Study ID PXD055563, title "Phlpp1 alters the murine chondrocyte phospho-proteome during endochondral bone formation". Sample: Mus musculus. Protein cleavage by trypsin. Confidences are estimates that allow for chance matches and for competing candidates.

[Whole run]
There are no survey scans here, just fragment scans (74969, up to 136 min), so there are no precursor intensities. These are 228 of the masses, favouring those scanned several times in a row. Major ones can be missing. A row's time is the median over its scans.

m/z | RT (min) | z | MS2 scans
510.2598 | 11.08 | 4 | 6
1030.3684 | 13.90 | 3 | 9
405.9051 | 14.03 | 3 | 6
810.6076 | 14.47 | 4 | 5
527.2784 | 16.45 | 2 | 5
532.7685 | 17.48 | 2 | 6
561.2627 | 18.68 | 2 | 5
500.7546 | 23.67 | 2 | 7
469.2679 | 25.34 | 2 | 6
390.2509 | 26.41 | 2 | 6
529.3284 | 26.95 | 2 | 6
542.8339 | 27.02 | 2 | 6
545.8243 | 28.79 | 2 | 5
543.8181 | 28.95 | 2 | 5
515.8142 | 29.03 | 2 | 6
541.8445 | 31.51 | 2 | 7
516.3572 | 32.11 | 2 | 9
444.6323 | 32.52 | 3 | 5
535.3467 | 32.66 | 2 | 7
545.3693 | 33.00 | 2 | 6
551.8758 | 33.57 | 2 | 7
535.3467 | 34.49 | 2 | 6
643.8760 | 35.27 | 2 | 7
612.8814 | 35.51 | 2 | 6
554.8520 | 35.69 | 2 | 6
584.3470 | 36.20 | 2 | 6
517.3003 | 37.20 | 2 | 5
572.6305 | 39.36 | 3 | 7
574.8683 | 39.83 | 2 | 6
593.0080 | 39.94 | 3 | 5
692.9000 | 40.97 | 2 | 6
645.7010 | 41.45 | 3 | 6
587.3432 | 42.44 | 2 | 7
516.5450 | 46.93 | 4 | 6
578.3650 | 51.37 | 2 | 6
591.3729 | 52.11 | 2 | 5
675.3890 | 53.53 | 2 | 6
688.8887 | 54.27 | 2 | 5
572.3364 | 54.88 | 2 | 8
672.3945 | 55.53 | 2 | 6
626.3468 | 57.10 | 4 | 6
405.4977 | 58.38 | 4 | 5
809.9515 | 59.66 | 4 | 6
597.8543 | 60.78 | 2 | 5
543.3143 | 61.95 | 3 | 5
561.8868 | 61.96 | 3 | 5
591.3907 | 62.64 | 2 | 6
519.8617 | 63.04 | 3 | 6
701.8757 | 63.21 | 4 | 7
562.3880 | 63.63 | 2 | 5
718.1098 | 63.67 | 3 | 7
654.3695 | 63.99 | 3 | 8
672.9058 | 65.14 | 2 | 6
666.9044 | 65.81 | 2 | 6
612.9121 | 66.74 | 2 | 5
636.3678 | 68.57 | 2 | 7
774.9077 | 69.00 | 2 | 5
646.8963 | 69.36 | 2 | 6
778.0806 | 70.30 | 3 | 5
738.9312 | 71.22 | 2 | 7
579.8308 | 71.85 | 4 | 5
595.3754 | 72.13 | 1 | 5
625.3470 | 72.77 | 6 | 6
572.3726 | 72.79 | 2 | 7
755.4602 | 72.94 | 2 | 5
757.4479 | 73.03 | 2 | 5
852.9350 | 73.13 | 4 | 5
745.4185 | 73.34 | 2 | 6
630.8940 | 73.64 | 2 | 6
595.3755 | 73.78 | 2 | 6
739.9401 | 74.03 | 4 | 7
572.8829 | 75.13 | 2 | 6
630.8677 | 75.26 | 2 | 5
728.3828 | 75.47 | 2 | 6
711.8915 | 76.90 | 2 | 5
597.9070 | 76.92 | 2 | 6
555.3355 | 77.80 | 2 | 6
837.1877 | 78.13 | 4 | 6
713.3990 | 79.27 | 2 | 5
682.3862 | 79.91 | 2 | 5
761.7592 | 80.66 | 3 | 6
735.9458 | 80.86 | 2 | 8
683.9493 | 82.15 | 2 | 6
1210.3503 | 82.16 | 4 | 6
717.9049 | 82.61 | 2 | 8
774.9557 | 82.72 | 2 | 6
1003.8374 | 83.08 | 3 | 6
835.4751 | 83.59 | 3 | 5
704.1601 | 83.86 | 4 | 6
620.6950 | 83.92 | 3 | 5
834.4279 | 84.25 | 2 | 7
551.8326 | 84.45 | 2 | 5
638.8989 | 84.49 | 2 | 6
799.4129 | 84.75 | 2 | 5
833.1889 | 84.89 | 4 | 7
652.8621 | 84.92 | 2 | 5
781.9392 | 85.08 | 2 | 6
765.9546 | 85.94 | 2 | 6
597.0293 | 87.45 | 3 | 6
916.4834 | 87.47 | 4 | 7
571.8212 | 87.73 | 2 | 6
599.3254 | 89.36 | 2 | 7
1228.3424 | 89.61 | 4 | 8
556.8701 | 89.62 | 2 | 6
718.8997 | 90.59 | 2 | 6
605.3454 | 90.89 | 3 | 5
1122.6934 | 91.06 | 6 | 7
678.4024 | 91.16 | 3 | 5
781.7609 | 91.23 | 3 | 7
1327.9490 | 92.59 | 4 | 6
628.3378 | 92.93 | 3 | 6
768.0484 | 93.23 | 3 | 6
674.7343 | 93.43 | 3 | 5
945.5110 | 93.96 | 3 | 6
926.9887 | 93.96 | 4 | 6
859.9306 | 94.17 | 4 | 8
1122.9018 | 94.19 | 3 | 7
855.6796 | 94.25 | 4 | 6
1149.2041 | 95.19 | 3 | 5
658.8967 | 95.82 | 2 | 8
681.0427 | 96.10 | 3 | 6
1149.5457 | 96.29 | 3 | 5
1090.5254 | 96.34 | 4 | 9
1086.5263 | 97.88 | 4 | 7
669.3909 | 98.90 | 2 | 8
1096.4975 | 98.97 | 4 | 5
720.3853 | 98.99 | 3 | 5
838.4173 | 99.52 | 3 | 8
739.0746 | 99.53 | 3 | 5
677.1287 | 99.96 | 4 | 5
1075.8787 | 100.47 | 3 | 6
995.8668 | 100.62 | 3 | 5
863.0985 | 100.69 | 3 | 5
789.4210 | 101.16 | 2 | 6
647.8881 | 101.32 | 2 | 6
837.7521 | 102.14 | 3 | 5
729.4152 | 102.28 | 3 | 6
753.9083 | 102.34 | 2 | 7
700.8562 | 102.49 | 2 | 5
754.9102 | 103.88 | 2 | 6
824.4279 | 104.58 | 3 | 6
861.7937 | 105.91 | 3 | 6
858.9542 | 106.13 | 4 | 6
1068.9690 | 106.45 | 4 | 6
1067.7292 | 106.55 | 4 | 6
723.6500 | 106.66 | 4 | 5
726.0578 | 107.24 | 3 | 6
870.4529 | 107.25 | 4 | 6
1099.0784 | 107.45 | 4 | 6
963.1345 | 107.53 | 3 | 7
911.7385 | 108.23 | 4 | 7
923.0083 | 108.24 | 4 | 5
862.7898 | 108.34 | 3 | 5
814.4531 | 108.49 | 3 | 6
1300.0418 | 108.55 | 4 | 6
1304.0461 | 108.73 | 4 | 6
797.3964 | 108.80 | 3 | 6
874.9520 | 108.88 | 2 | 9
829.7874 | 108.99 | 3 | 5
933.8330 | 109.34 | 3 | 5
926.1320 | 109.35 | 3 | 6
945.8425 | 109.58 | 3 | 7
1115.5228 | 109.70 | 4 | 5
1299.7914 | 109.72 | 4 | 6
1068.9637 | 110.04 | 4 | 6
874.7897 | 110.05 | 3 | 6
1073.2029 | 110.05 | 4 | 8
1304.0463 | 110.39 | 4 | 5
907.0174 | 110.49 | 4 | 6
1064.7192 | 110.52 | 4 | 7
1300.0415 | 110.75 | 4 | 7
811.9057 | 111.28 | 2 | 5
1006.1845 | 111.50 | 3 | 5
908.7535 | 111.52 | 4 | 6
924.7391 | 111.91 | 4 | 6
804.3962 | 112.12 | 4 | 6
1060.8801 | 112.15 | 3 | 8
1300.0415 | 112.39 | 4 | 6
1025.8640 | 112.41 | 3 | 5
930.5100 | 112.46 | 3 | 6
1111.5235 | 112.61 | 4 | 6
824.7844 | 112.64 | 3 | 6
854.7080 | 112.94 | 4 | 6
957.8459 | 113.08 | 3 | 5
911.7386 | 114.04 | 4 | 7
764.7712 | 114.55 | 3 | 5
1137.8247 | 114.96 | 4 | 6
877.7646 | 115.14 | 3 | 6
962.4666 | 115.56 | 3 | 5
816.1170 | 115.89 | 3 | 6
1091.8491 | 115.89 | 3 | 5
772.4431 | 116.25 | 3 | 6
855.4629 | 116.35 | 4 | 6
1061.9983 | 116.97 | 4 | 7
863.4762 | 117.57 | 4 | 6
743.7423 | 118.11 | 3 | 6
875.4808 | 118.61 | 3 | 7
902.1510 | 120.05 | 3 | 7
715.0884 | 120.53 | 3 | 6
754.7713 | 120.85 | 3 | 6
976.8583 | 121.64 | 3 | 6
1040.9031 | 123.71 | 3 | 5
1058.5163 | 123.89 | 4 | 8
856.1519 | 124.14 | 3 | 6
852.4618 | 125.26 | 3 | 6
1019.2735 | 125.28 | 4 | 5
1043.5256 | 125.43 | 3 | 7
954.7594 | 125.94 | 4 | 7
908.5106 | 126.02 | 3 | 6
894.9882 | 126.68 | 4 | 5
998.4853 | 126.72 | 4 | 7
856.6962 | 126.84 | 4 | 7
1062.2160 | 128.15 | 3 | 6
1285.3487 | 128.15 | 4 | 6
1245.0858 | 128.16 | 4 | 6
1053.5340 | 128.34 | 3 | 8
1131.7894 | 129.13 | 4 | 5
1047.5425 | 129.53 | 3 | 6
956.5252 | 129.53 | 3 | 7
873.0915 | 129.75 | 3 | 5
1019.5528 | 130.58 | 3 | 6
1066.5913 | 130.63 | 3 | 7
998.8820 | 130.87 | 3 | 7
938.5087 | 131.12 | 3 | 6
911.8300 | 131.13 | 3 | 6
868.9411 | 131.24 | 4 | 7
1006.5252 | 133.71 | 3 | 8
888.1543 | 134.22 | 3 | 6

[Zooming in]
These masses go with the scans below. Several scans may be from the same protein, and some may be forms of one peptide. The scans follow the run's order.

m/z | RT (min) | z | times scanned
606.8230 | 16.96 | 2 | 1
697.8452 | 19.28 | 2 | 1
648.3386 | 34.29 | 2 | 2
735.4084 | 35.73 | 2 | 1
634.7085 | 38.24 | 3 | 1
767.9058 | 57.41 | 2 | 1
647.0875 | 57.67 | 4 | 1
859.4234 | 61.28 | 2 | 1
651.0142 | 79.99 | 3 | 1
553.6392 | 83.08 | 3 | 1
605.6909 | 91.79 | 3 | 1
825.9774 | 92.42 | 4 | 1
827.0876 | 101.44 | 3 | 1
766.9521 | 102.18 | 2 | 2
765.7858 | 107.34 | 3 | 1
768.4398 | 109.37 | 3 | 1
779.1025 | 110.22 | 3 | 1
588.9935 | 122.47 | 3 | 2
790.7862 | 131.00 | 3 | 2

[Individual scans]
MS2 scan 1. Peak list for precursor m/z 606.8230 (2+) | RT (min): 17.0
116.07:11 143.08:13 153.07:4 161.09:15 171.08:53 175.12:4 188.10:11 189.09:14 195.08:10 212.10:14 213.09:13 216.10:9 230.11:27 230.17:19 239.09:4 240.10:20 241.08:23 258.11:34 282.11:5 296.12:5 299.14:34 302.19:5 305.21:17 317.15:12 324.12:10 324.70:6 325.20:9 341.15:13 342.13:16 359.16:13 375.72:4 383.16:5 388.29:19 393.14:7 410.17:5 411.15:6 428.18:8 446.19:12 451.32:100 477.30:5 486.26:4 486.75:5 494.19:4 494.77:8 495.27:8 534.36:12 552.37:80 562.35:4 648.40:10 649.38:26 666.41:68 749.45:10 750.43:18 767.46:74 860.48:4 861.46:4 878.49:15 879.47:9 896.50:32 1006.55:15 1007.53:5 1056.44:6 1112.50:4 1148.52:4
Peptide: STQETNTK[+304.2071]
Chance of being right: 99%
Protein: Nucleolysin TIAR (Tial1, P70318)
Assignments:
* 451.32 = y1
* 552.37 = y2
* 767.46 = y4
* 666.41 = y3
* 171.08 = b2-H2O
* 258.11 = internal QE
* 299.14 = b3-H2O
* 896.50 = y5
* 230.11 = internal TQ
* 649.38 = y3-NH3
* 240.10 = internal QE-H2O
* 750.43 = y4-NH3
* 305.21 = whole tag
* 878.49 = y5-H2O
* 161.09 = a2
* 1006.55 = y6-H2O
* 212.10 = internal TQ-H2O
* 189.09 = b2
* 341.15 = internal TQE-H2O
* 359.16 = internal TQE
* 534.36 = y2-H2O
* 317.15 = b3
* 446.19 = b4
* 188.10 = internal TN-CO
* 749.45 = y4-H2O
* 648.40 = y3-H2O
* 216.10 = internal TN
* 879.47 = y5-NH3
* 428.18 = b4-H2O
* 1007.53 = y6-NH3
* 375.72 = y4-NH3++

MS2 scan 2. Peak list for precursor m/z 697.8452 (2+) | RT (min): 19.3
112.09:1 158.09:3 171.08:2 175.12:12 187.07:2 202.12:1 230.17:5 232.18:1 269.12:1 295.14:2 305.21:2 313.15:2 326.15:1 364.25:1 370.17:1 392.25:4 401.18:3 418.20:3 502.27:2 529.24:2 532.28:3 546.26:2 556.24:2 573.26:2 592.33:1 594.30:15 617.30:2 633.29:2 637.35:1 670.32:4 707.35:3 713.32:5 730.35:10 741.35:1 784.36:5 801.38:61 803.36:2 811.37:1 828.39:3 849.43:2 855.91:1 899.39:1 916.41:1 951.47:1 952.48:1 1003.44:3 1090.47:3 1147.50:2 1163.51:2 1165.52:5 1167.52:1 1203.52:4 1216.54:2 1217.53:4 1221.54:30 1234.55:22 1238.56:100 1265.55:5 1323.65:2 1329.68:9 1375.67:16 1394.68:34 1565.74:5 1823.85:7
Peptide: [+304.2071]-SSDAPSQGGER
Chance of being right: 99%
Protein: Lysyl oxidase homolog 1 (Loxl1, P97873)
Assignments:
* 801.38 = y8
* 1394.68 = p
* 594.30 = b3
* 175.12 = y1
* 730.35 = y7
* 784.36 = y8-NH3
* 713.32 = y7-NH3
* 392.25 = b1
* 158.09 = y1-NH3
* 418.20 = y4
* 401.18 = y4-NH3
* 1003.44 = y10
* 633.29 = y6
* 305.21 = whole tag
* 556.24 = internal PSQGGE
* 849.43 = b6
* 295.14 = internal PSQ-H2O
* 529.24 = y5-NH3
* 313.15 = internal PSQ
* 546.26 = y5
* 364.25 = a1
* 916.41 = y9
* 112.09 = immonium R-NH3
* 899.39 = y9-NH3
* 370.17 = internal PSQG

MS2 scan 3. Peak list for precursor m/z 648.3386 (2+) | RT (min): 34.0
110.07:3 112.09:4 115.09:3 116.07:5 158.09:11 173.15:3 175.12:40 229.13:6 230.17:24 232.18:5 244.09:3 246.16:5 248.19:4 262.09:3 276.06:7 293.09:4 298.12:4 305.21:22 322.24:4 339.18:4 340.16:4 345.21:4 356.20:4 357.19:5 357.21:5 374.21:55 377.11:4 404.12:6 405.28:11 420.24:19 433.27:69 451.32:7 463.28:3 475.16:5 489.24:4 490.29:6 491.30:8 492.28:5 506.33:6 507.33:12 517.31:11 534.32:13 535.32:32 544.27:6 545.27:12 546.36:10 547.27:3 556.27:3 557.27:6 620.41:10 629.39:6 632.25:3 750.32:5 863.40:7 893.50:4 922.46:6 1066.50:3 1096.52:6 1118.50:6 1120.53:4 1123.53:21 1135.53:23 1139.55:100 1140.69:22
Peptide: [+304.2071]-QLTC[+57.0215]DQAR
Chance of being right: 99%
Protein: Reversion-inducing cysteine-rich protein with Kazal motifs (Reck, Q9Z0J1)
Assignments:
* 433.27 = b1
* 374.21 = y3
* 175.12 = y1
* 305.21 = whole tag
* 158.09 = y1-NH3
* 405.28 = a1
* 546.36 = b2
* 863.40 = y7
* 404.12 = internal C[+57.0215]DQ
* 922.46 = b5
* 229.13 = y2-NH3
* 629.39 = b3-H2O
* 750.32 = y6
* 246.16 = y2
* 357.19 = y3-NH3
* 475.16 = internal C[+57.0215]DQA
* 377.11 = internal TC[+57.0215]D
* 489.24 = y4
* 112.09 = immonium R-NH3
* 356.20 = y3-H2O
* 632.25 = y5-NH3

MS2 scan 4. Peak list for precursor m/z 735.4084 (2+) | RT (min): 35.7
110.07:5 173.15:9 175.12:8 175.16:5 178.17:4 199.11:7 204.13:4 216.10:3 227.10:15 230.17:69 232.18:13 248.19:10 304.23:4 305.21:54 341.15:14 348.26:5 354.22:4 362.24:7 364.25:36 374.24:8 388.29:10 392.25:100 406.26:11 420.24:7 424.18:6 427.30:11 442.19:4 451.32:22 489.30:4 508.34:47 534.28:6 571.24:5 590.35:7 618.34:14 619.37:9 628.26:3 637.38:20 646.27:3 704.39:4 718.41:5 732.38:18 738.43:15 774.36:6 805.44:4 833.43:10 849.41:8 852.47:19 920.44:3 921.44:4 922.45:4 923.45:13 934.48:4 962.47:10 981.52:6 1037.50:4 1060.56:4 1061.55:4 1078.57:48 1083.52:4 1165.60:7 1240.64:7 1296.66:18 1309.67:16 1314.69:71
Peptide: [+304.2071]-SPENTEGK[+304.2071]
Chance of being right: 99%
Protein: Isoform 2 of High mobility group nucleosome-binding domain-containing protein 3 (Hmgn3, Q9DCB1-2) (or a close relative)
Assignments:
* 392.25 = b1
* 305.21 = whole tag
* 1078.57 = y7
* 508.34 = y2
* 364.25 = a1
* 451.32 = y1
* 637.38 = y3
* 852.47 = y5
* 732.38 = b4
* 738.43 = y4
* 227.10 = internal PE
* 341.15 = internal PEN
* 618.34 = b3
* 962.47 = b6
* 833.43 = b5
* 619.37 = y3-H2O
* 199.11 = internal PE-CO
* 590.35 = a3
* 981.52 = y6
* 571.24 = internal PENTE
* 704.39 = a4
* 442.19 = internal PENT
* 805.44 = a5
* 489.30 = b2
* 1060.56 = y7-H2O
* 934.48 = a6
* 1061.55 = y7-NH3
* 216.10 = internal NT
* 628.26 = internal PENTEG

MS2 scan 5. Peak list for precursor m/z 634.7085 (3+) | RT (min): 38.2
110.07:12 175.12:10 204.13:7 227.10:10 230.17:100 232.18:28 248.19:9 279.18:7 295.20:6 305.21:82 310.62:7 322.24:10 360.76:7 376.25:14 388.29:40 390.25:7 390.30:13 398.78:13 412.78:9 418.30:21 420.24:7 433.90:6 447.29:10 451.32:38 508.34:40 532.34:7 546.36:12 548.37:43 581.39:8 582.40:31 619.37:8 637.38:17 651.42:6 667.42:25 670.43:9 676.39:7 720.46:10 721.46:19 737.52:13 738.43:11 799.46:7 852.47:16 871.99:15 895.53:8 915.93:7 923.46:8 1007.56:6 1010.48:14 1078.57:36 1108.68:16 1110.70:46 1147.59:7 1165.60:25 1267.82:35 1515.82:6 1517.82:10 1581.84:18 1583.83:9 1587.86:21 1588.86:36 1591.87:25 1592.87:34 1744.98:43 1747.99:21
Compared with scan 4, this peptide measures about 432.30 Da heavier. Recurring here: scan 4's y1, y2, y3, y4, y5 and y7.
Peptide: [+304.2071]-K[+304.2071]SPENTEGK[+304.2071]
Chance of being right: 99%
Protein: Isoform 2 of High mobility group nucleosome-binding domain-containing protein 3 (Hmgn3, Q9DCB1-2) (or a close relative)
Assignments:
* 305.21 = whole tag
* 508.34 = y2
* 451.32 = y1
* 1078.57 = y7
* 1165.60 = y8
* 637.38 = y3
* 852.47 = y5
* 737.52 = b1
* 738.43 = y4
* 412.78 = b2++
* 619.37 = y3-H2O
* 1147.59 = y8-H2O

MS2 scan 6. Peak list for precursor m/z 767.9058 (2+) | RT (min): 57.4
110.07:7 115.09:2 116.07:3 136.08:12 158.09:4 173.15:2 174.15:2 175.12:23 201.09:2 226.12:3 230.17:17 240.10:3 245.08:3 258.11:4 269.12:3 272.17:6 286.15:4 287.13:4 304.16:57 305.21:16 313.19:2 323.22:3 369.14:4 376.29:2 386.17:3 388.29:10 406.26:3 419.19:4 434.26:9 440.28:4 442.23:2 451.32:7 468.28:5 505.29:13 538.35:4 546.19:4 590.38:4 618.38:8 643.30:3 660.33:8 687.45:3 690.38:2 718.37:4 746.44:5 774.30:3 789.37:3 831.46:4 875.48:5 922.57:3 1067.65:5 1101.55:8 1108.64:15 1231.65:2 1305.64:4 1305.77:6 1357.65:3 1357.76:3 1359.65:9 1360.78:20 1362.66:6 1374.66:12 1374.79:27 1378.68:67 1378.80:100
Peptide: [+304.2071]-EALQEQLDER
Chance of being right: 99%
Protein: Golgin subfamily A member 4 (Golga4, Q91VW5)
Assignments:
* 304.16 = y2
* 175.12 = y1
* 305.21 = whole tag
* 505.29 = b2
* 434.26 = b1
* 660.33 = y5
* 1101.55 = y9
* 618.38 = b3
* 875.48 = b5
* 746.44 = b4
* 158.09 = y1-NH3
* 287.13 = y2-NH3
* 419.19 = y3
* 286.15 = y2-H2O
* 590.38 = a3
* 406.26 = a1
* 789.37 = y6
* 386.17 = internal QEQ
* 643.30 = y5-NH3
* 1231.65 = b8
* 313.19 = internal ALQ
* 442.23 = internal ALQE

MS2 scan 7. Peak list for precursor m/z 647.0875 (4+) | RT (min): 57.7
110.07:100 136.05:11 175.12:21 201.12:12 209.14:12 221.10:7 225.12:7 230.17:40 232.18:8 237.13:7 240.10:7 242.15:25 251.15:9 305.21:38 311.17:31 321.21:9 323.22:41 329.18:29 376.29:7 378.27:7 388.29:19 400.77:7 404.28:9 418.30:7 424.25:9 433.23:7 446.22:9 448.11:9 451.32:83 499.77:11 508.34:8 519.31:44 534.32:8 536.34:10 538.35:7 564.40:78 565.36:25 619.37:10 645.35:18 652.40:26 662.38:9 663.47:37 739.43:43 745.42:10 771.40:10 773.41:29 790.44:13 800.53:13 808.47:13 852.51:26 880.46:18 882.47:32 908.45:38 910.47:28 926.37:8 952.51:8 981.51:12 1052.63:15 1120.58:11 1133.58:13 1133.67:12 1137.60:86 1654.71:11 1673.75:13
Peptide: no peptide assigned

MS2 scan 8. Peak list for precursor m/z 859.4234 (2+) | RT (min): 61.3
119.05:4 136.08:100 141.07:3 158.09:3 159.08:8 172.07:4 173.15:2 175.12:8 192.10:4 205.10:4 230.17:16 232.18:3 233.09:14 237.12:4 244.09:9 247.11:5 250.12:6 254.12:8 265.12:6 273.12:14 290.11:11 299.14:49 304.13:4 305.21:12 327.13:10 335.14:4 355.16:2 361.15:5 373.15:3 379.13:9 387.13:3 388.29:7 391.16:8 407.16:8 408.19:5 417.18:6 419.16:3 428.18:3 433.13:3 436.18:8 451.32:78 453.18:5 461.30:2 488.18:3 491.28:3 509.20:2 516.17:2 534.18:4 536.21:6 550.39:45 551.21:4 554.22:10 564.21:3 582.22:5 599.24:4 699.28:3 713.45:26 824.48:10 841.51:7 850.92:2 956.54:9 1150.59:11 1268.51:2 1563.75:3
Peptide: YYTGNYDQYVK[+304.2071]
Chance of being right: 99%
Protein: ATP-binding cassette sub-family F member 2 (Abcf2, Q99LE6)
Assignments:
* 136.08 = immonium Y
* 451.32 = y1
* 299.14 = a2
* 550.39 = y2
* 713.45 = y3
* 273.12 = internal TGN
* 305.21 = whole tag
* 327.13 = b2
* 824.48 = y4-NH3
* 244.09 = internal DQ
* 956.54 = y5
* 436.18 = internal YTGN
* 159.08 = internal TG
* 407.16 = internal YDQ
* 841.51 = y4
* 265.12 = internal YT
* 582.22 = b5-NH3
* 247.11 = internal YT-H2O
* 335.14 = internal GNY
* 172.07 = internal GN
* 237.12 = internal YT-CO
* 599.24 = b5
* 428.18 = b3
* 141.07 = internal TG-H2O

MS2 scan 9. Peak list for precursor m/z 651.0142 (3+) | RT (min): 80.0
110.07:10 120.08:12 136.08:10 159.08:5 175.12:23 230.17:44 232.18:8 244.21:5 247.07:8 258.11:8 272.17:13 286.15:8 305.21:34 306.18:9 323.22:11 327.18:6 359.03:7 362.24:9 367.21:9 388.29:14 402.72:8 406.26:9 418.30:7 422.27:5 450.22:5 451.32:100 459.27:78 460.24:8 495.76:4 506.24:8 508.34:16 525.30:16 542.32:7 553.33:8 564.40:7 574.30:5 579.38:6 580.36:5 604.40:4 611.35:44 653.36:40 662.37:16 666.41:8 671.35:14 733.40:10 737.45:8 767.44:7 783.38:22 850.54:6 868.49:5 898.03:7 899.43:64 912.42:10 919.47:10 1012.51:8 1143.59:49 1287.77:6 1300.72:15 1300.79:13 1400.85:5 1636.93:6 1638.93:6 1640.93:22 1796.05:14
Peptide: [+304.2071]-GYQMDLATGVC[+57.0215]K[+304.2071]
Chance of being right: 99%
Protein: Very low-density lipoprotein receptor (Vldlr, P98156)
Assignments:
* 451.32 = y1
* 899.43 = b5
* 611.35 = y2
* 653.36 = b3
* 305.21 = whole tag
* 525.30 = b2
* 136.08 = immonium Y
* 306.18 = y2++
* 362.24 = b1
* 1012.51 = b6
* 767.44 = y4
* 868.49 = y5
Likely interfering peptide: [+304.2071]-DLEAADAAALQAGK[+304.2071] (3+, m/z 651.37): y2 508.34, y3 579.38, b3 662.37, b4 733.40, b6 919.47

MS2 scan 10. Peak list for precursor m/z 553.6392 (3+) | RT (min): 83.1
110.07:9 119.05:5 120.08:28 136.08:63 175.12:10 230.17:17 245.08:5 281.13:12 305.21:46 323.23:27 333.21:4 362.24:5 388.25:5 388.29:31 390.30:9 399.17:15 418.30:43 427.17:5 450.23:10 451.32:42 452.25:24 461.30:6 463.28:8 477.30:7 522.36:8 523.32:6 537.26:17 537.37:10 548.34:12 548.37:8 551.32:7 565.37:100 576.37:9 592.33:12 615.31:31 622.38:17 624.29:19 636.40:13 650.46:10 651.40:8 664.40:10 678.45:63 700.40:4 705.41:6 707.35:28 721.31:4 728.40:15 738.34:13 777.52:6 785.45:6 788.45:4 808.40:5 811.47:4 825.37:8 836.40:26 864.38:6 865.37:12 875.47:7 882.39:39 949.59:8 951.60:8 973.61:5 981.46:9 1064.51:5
Peptide: [+304.2071]-LFIVGSNSSSSTR
Chance of being right: 99%
Protein: Glutamate--cysteine ligase regulatory subunit (Gclm, O09172)
Assignments:
* 565.37 = b2
* 678.45 = b3
* 305.21 = whole tag
* 418.30 = b1
* 882.39 = y9
* 120.08 = immonium F
* 624.29 = y6
* 537.26 = y5
* 738.34 = y7
* 865.37 = y9-NH3
* 450.23 = y4
* 650.46 = a3
* 537.37 = a2
* 175.12 = y1
* 981.46 = y10
* 390.30 = a1
* 825.37 = y8
* 777.52 = b4
* 864.38 = y9-H2O
* 721.31 = y7-NH3

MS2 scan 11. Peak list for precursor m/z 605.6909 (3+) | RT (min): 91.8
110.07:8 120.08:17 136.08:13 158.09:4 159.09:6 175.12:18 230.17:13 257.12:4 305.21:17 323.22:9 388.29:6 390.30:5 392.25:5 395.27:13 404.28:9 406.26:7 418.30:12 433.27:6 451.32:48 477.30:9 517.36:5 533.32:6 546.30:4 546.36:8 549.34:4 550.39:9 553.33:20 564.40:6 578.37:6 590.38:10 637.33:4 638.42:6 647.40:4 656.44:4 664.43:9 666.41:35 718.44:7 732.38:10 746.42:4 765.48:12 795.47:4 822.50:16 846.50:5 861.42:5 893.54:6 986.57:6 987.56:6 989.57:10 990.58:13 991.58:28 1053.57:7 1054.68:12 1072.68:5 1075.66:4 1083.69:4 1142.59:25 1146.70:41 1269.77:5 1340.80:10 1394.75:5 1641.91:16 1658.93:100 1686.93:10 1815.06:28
Peptide: [+304.2071]-VLRPALEWAVSNR
Chance of being right: 90%
Protein: E3 ubiquitin-protein ligase RMND5A (Rmnd5a, Q80YQ8)
Assignments:
* 1815.06 = p
* 1142.59 = y10
* 175.12 = y1
* 305.21 = whole tag
* 1340.80 = b9
* 732.38 = y6
* 404.28 = b1
* 159.09 = immonium W
* 1394.75 = y12-NH3
* 517.36 = b2
* 861.42 = y7
* 1269.77 = b8
* 656.44 = b3-NH3
* 158.09 = y1-NH3
* 546.30 = y5
* 1083.69 = b7

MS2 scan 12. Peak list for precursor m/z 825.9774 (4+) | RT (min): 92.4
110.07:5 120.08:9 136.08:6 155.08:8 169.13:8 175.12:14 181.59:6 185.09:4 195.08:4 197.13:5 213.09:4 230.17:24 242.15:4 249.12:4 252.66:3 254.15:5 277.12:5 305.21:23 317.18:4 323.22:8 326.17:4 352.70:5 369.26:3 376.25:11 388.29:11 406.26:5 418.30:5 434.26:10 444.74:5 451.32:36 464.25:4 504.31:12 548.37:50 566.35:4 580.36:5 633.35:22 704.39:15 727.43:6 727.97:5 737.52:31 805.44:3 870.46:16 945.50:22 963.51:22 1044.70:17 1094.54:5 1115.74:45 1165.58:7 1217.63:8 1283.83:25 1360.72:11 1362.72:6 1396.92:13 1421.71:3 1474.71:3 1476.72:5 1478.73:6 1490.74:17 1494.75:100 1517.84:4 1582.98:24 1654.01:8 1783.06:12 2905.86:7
Peptide: [+304.2071]-K[+304.2071]PPLAPALGEAEATGPVETSDLPK[+304.2071]
Chance of being right: 90%
Protein: Cyclin-K (Ccnk, O88874)
Assignments:
* 548.37 = y2
* 1115.74 = b5
* 451.32 = y1
* 737.52 = b1
* 1283.83 = b7
* 1582.98 = b10
* 305.21 = whole tag
* 1044.70 = b4
* 1396.92 = b8
* 1783.06 = b12
* 1654.01 = b11
* 254.15 = internal GPV
* 326.17 = internal PVE
* 242.15 = internal ALG
* 369.26 = b1++
Likely interfering peptide: [+304.2071]-AQEATTGMAFEETIDENK[+304.2071]FEK[+304.2071] (4+, m/z 826.18): b2 504.31, y2 580.36, b3 633.35, b4 704.39, y3 727.43, b5 805.44, b7 963.51, b8 1094.54, b9 1165.58, y7 1517.84

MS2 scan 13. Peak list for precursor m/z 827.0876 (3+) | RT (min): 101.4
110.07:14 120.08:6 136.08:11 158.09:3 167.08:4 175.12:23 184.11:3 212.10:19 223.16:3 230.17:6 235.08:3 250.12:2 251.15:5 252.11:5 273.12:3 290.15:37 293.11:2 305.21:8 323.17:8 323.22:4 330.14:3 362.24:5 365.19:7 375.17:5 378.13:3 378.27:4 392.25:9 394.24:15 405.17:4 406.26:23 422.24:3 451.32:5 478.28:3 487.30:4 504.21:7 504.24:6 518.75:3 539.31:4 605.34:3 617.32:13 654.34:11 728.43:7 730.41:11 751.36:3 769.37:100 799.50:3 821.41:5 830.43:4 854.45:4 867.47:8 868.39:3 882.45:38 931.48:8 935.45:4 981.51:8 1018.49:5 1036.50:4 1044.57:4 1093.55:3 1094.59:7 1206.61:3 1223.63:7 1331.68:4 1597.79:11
Peptide: [+304.2071]-SFDDIPNYELNHLIVDDR
Chance of being right: 99%
Protein: Carbohydrate sulfotransferase 12 (Chst12, Q99LL3)
Assignments:
* 769.37 = b4
* 882.45 = b5
* 290.15 = y2
* 175.12 = y1
* 212.10 = internal PN
* 110.07 = immonium H
* 617.32 = y5
* 654.34 = b3
* 136.08 = immonium Y
* 730.41 = y6
* 1597.79 = y13
* 392.25 = b1
* 981.51 = y8
* 867.47 = y7
* 305.21 = whole tag
* 365.19 = internal LNH
* 1223.63 = y10
* 504.21 = internal PNYE
* 1094.59 = y9
* 120.08 = immonium F
* 504.24 = y4
* 821.41 = p-NH3+++
* 251.15 = internal HL
* 375.17 = internal PNY
* 252.11 = internal NH
* 405.17 = y3
* 539.31 = b2
* 854.45 = a5
* 223.16 = internal HL-CO
* 1093.55 = b7
* 184.11 = internal PN-CO
* 158.09 = y1-NH3
* 273.12 = y2-NH3
* 1206.61 = y10-NH3
* 478.28 = internal LNHL
* 378.13 = internal FDD
* 751.36 = b4-H2O
* 293.11 = internal YE
Likely interfering peptide: [+304.2071]-WNTDNTLGTEITVEDQLAR (3+, m/z 827.42): y4 487.30, b2 605.34, y7 830.43, y8 931.48, b5 935.45, b6 1036.50, y9 1044.57, y12 1331.68

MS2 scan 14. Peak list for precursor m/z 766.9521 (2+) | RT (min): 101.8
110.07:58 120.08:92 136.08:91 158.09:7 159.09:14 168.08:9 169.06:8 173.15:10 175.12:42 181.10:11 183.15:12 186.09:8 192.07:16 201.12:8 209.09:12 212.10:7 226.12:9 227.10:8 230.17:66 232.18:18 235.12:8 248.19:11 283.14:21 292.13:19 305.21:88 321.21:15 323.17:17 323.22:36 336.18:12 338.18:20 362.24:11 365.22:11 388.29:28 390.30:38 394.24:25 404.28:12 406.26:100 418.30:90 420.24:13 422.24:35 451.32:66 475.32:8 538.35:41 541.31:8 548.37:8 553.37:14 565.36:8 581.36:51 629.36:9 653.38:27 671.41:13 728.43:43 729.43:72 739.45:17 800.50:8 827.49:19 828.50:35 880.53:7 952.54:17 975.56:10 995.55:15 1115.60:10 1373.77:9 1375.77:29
Peptide: [+304.2071]-LYWLDSK[+304.2071]
Chance of being right: 95%
Protein: Very low-density lipoprotein receptor (Vldlr, P98156)
Assignments:
* 136.08 = immonium Y
* 418.30 = b1
* 305.21 = whole tag
* 451.32 = y1
* 581.36 = b2
* 538.35 = y2
* 390.30 = a1
* 653.38 = y3
* 739.45 = a3
* 952.54 = y5
* 995.55 = b5
* 159.09 = immonium W
* 553.37 = a2
* 1115.60 = y6
* 880.53 = b4

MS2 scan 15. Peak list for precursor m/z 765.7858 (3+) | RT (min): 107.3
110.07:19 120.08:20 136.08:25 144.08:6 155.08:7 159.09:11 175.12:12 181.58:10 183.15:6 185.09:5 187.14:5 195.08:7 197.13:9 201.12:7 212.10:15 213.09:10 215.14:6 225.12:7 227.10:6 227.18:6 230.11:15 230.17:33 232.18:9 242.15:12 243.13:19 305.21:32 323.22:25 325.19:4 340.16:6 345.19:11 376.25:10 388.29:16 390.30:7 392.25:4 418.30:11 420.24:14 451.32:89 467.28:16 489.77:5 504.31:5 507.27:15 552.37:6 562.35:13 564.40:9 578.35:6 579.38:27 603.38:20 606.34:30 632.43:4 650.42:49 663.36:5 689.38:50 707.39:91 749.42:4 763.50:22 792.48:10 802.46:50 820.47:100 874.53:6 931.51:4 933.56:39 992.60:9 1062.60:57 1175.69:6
Peptide: [+304.2071]-DSVTILELQTQLAQK[+304.2071]
Chance of being right: 99%
Protein: Golgin subfamily A member 4 (Golga4, Q91VW5)
Assignments:
* 820.47 = b5
* 707.39 = b4
* 451.32 = y1
* 1062.60 = b7
* 689.38 = b4-H2O
* 802.46 = b5-H2O
* 650.42 = y3
* 933.56 = b6
* 305.21 = whole tag
* 606.34 = b3
* 579.38 = y2
* 763.50 = y4
* 243.13 = internal LE
* 507.27 = b2
* 212.10 = internal QT-H2O
* 230.11 = internal QT
* 420.24 = b1
* 562.35 = y2-NH3
* 242.15 = internal LQ
* 792.48 = a5
* 197.13 = internal TI-H2O
* 992.60 = y6
* 225.12 = internal LE-H2O
* 201.12 = internal VT
* 1175.69 = b8
* 215.14 = internal TI
* 874.53 = y5-NH3
* 227.18 = internal IL
* 578.35 = a3
* 187.14 = internal TI-CO
* 392.25 = a1

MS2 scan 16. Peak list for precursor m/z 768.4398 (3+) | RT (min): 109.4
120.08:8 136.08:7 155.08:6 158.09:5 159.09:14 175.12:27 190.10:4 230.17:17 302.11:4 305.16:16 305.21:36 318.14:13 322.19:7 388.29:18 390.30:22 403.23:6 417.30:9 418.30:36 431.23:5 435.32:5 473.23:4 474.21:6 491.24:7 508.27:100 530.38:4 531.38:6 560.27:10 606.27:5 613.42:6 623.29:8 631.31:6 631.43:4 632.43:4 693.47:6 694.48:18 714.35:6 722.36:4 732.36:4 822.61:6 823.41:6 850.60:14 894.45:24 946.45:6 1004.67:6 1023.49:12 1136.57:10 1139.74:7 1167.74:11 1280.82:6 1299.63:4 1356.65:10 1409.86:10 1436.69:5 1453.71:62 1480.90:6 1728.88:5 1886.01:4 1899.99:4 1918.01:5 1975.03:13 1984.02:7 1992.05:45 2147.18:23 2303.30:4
Peptide: [+304.2071]-LK[+304.2071]PGYLEATVDWFR
Chance of being right: 99%
Protein: Inorganic pyrophosphatase (Ppa1, Q9D819)
Assignments:
* 508.27 = y3
* 1453.71 = y12
* 418.30 = b1
* 305.21 = whole tag
* 175.12 = y1
* 894.45 = y7
* 390.30 = a1
* 305.16 = y2-NH3
* 850.60 = b2
* 159.09 = immonium W
* 318.14 = internal PGY
* 1023.49 = y8
* 1167.74 = b5
* 1409.86 = b7
* 1136.57 = y9
* 560.27 = y9-NH3++
* 1356.65 = y11
* 120.08 = immonium F
* 623.29 = y4
* 1139.74 = a5
* 491.24 = y3-NH3
* 322.19 = y2
* 136.08 = immonium Y
* 1280.82 = b6
* 822.61 = a2
* 1004.67 = b4
* 155.08 = internal PG
* 823.41 = y6
* 631.31 = internal PGYLEA
* 1480.90 = b8
* 431.23 = internal PGYL
* 606.27 = y4-NH3
* 158.09 = y1-NH3
* 1436.69 = y12-NH3
* 2303.30 = p
* 1299.63 = y10
* 1886.01 = y13
* 722.36 = y5
* 302.11 = internal DW

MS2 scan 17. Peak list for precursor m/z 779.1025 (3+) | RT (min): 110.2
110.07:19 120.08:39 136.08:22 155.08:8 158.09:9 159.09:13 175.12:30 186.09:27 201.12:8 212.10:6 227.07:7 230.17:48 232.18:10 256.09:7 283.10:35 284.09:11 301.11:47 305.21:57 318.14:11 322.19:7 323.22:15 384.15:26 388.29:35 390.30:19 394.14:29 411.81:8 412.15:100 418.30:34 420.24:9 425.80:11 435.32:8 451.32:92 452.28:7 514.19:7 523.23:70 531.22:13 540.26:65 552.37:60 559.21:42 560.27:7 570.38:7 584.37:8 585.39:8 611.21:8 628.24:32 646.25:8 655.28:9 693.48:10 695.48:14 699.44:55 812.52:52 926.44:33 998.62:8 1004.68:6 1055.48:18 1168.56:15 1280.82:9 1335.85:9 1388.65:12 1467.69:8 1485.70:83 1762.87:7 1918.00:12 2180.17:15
Against scan 16, the neutral mass is about 31.99 Da heavier. Recurring here: that scan's b1, b4, b6, y1 and y2. Moved by the same mass: scan 16's y3 to 540.26, y4 to 655.28, y7 to 926.44, y8 to 1055.48, y9 to 1168.56.
Peptide: [+304.2071]-LK[+304.2071]PGYLEATVDW[+31.9898]FR
Chance of being right: 90%
Protein: Inorganic pyrophosphatase (Ppa1, Q9D819)
Assignments:
* 1485.70 = y12
* 523.23 = y3-NH3
* 540.26 = y3
* 305.21 = whole tag
* 120.08 = immonium F
* 418.30 = b1
* 926.44 = y7
* 175.12 = y1
* 136.08 = immonium Y
* 390.30 = a1
* 1055.48 = y8
* 1168.56 = y9
* 159.09 = immonium W
* 1388.65 = y11
* 1918.00 = y13
* 425.80 = b2++
* 318.14 = internal PGY
* 1280.82 = b6
* 158.09 = y1-NH3
* 655.28 = y4
* 584.37 = b5++
* 1467.69 = y12-H2O
* 322.19 = y2
* 560.27 = internal PGYLE
* 1004.68 = b4

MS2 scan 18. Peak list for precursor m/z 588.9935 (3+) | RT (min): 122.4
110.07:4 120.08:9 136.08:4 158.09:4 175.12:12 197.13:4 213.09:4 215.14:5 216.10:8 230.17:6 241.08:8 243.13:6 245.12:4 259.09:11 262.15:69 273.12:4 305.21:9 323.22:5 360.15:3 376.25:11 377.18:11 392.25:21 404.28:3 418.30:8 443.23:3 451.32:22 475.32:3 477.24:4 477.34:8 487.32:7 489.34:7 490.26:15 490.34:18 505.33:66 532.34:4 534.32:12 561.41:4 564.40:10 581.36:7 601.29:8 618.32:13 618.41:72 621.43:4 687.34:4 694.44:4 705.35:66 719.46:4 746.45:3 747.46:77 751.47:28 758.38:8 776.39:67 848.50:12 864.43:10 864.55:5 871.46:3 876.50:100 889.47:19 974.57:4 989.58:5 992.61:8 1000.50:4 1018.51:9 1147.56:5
Peptide: [+304.2071]-SLLEELASQLDSR
Chance of being right: 99%
Protein: Golgin subfamily A member 4 (Golga4, Q91VW5)
Assignments:
* 876.50 = b5
* 747.46 = b4
* 618.41 = b3
* 262.15 = y2
* 776.39 = y7
* 505.33 = b2
* 705.35 = y6
* 392.25 = b1
* 889.47 = y8
* 490.26 = y4
* 618.32 = y5
* 175.12 = y1
* 848.50 = a5
* 377.18 = y3
* 259.09 = internal EE
* 305.21 = whole tag
* 1018.51 = y9
* 601.29 = y5-NH3
* 241.08 = internal EE-H2O
* 216.10 = internal SQ
* 758.38 = y7-H2O
* 477.34 = a2
* 487.32 = b2-H2O
* 243.13 = internal LE
* 1147.56 = y10
* 215.14 = internal LE-CO
* 989.58 = b6
* 719.46 = a4
* 1000.50 = y9-H2O
* 158.09 = y1-NH3
* 245.12 = y2-NH3
* 687.34 = y6-H2O
* 360.15 = y3-NH3
* 871.46 = y8-H2O

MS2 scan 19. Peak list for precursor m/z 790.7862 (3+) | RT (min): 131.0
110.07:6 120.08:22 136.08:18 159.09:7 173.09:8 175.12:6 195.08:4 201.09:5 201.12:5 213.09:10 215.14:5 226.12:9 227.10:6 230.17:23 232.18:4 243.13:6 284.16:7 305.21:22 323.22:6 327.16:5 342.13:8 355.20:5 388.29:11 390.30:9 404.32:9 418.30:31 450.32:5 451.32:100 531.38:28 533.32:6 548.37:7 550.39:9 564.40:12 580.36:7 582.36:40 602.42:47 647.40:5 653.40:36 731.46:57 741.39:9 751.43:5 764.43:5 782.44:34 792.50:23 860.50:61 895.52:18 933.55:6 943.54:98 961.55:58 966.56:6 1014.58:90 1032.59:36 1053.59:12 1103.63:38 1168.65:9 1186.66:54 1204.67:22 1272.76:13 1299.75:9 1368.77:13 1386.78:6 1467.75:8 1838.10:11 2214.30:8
Peptide: [+304.2071]-LLAEETAATISAIEAMK[+304.2071]
Chance of being right: 99%
Protein: Myosin phosphatase Rho-interacting protein (Mprip, P97434)
Assignments:
* 451.32 = y1
* 943.54 = b6-H2O
* 1014.58 = b7-H2O
* 860.50 = b5
* 961.55 = b6
* 731.46 = b4
* 1186.66 = b9-H2O
* 602.42 = b3
* 582.36 = y2
* 1103.63 = b8
* 1032.59 = b7
* 653.40 = y3
* 782.44 = y4
* 418.30 = b1
* 531.38 = b2
* 1204.67 = b9
* 305.21 = whole tag
* 895.52 = y5
* 1053.59 = y7
* 390.30 = a1
* 1299.75 = b10-H2O
* 173.09 = internal TA
* 243.13 = internal IE
* 933.55 = a6
* 966.56 = y6
* 1386.78 = b11-H2O
* 215.14 = internal TI
* 201.12 = internal IS
* 764.43 = y4-H2O
* 201.09 = internal AE

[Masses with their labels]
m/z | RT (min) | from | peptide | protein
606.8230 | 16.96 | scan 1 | STQETNTK[+304.2071] | Tial1
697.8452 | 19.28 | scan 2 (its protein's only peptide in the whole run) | [+304.2071]-SSDAPSQGGER | Loxl1 (rests on one peptide)
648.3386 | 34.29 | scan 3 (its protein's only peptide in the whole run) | [+304.2071]-QLTC[+57.0215]DQAR | Reck (rests on one peptide)
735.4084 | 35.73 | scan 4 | [+304.2071]-SPENTEGK[+304.2071] | Hmgn3 (or a close relative)
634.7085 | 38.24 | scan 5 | [+304.2071]-K[+304.2071]SPENTEGK[+304.2071] | Hmgn3 (or a close relative)
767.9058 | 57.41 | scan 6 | [+304.2071]-EALQEQLDER | Golga4
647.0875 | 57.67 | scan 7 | no label | -
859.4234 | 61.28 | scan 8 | YYTGNYDQYVK[+304.2071] | Abcf2
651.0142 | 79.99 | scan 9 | [+304.2071]-GYQMDLATGVC[+57.0215]K[+304.2071] | Vldlr
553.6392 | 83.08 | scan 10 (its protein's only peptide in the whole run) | [+304.2071]-LFIVGSNSSSSTR | Gclm (rests on one peptide)
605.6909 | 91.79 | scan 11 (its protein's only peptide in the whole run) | [+304.2071]-VLRPALEWAVSNR | Rmnd5a (rests on one peptide)
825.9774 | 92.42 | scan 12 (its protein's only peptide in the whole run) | [+304.2071]-K[+304.2071]PPLAPALGEAEATGPVETSDLPK[+304.2071] | Ccnk (rests on one peptide)
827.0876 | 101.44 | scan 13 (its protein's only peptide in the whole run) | [+304.2071]-SFDDIPNYELNHLIVDDR | Chst12 (rests on one peptide)
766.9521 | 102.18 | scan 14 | [+304.2071]-LYWLDSK[+304.2071] | Vldlr
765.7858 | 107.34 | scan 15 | [+304.2071]-DSVTILELQTQLAQK[+304.2071] | Golga4
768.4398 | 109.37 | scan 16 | [+304.2071]-LK[+304.2071]PGYLEATVDWFR | Ppa1
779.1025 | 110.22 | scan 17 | [+304.2071]-LK[+304.2071]PGYLEATVDW[+31.9898]FR | Ppa1
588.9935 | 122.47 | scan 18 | [+304.2071]-SLLEELASQLDSR | Golga4
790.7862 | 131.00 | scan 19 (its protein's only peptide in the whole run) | [+304.2071]-LLAEETAATISAIEAMK[+304.2071] | Mprip (rests on one peptide)

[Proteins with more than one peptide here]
- Scans 4 and 5: 2 peptides of Isoform 2 of High mobility group nucleosome-binding domain-containing protein 3 (Hmgn3, Q9DCB1-2). These scans cover residues 5-13 of its 77 residues. Each could also come from a close relative.
- Scans 6, 15 and 18: 3 peptides of Golgin subfamily A member 4 (Golga4, Q91VW5). These scans cover residues 337-346, 1223-1235 and 2111-2125 of its 2238 residues.
- Scans 9 and 14: 2 peptides of Very low-density lipoprotein receptor (Vldlr, P98156). These scans cover residues 424-435 and 614-620 of its 873 residues.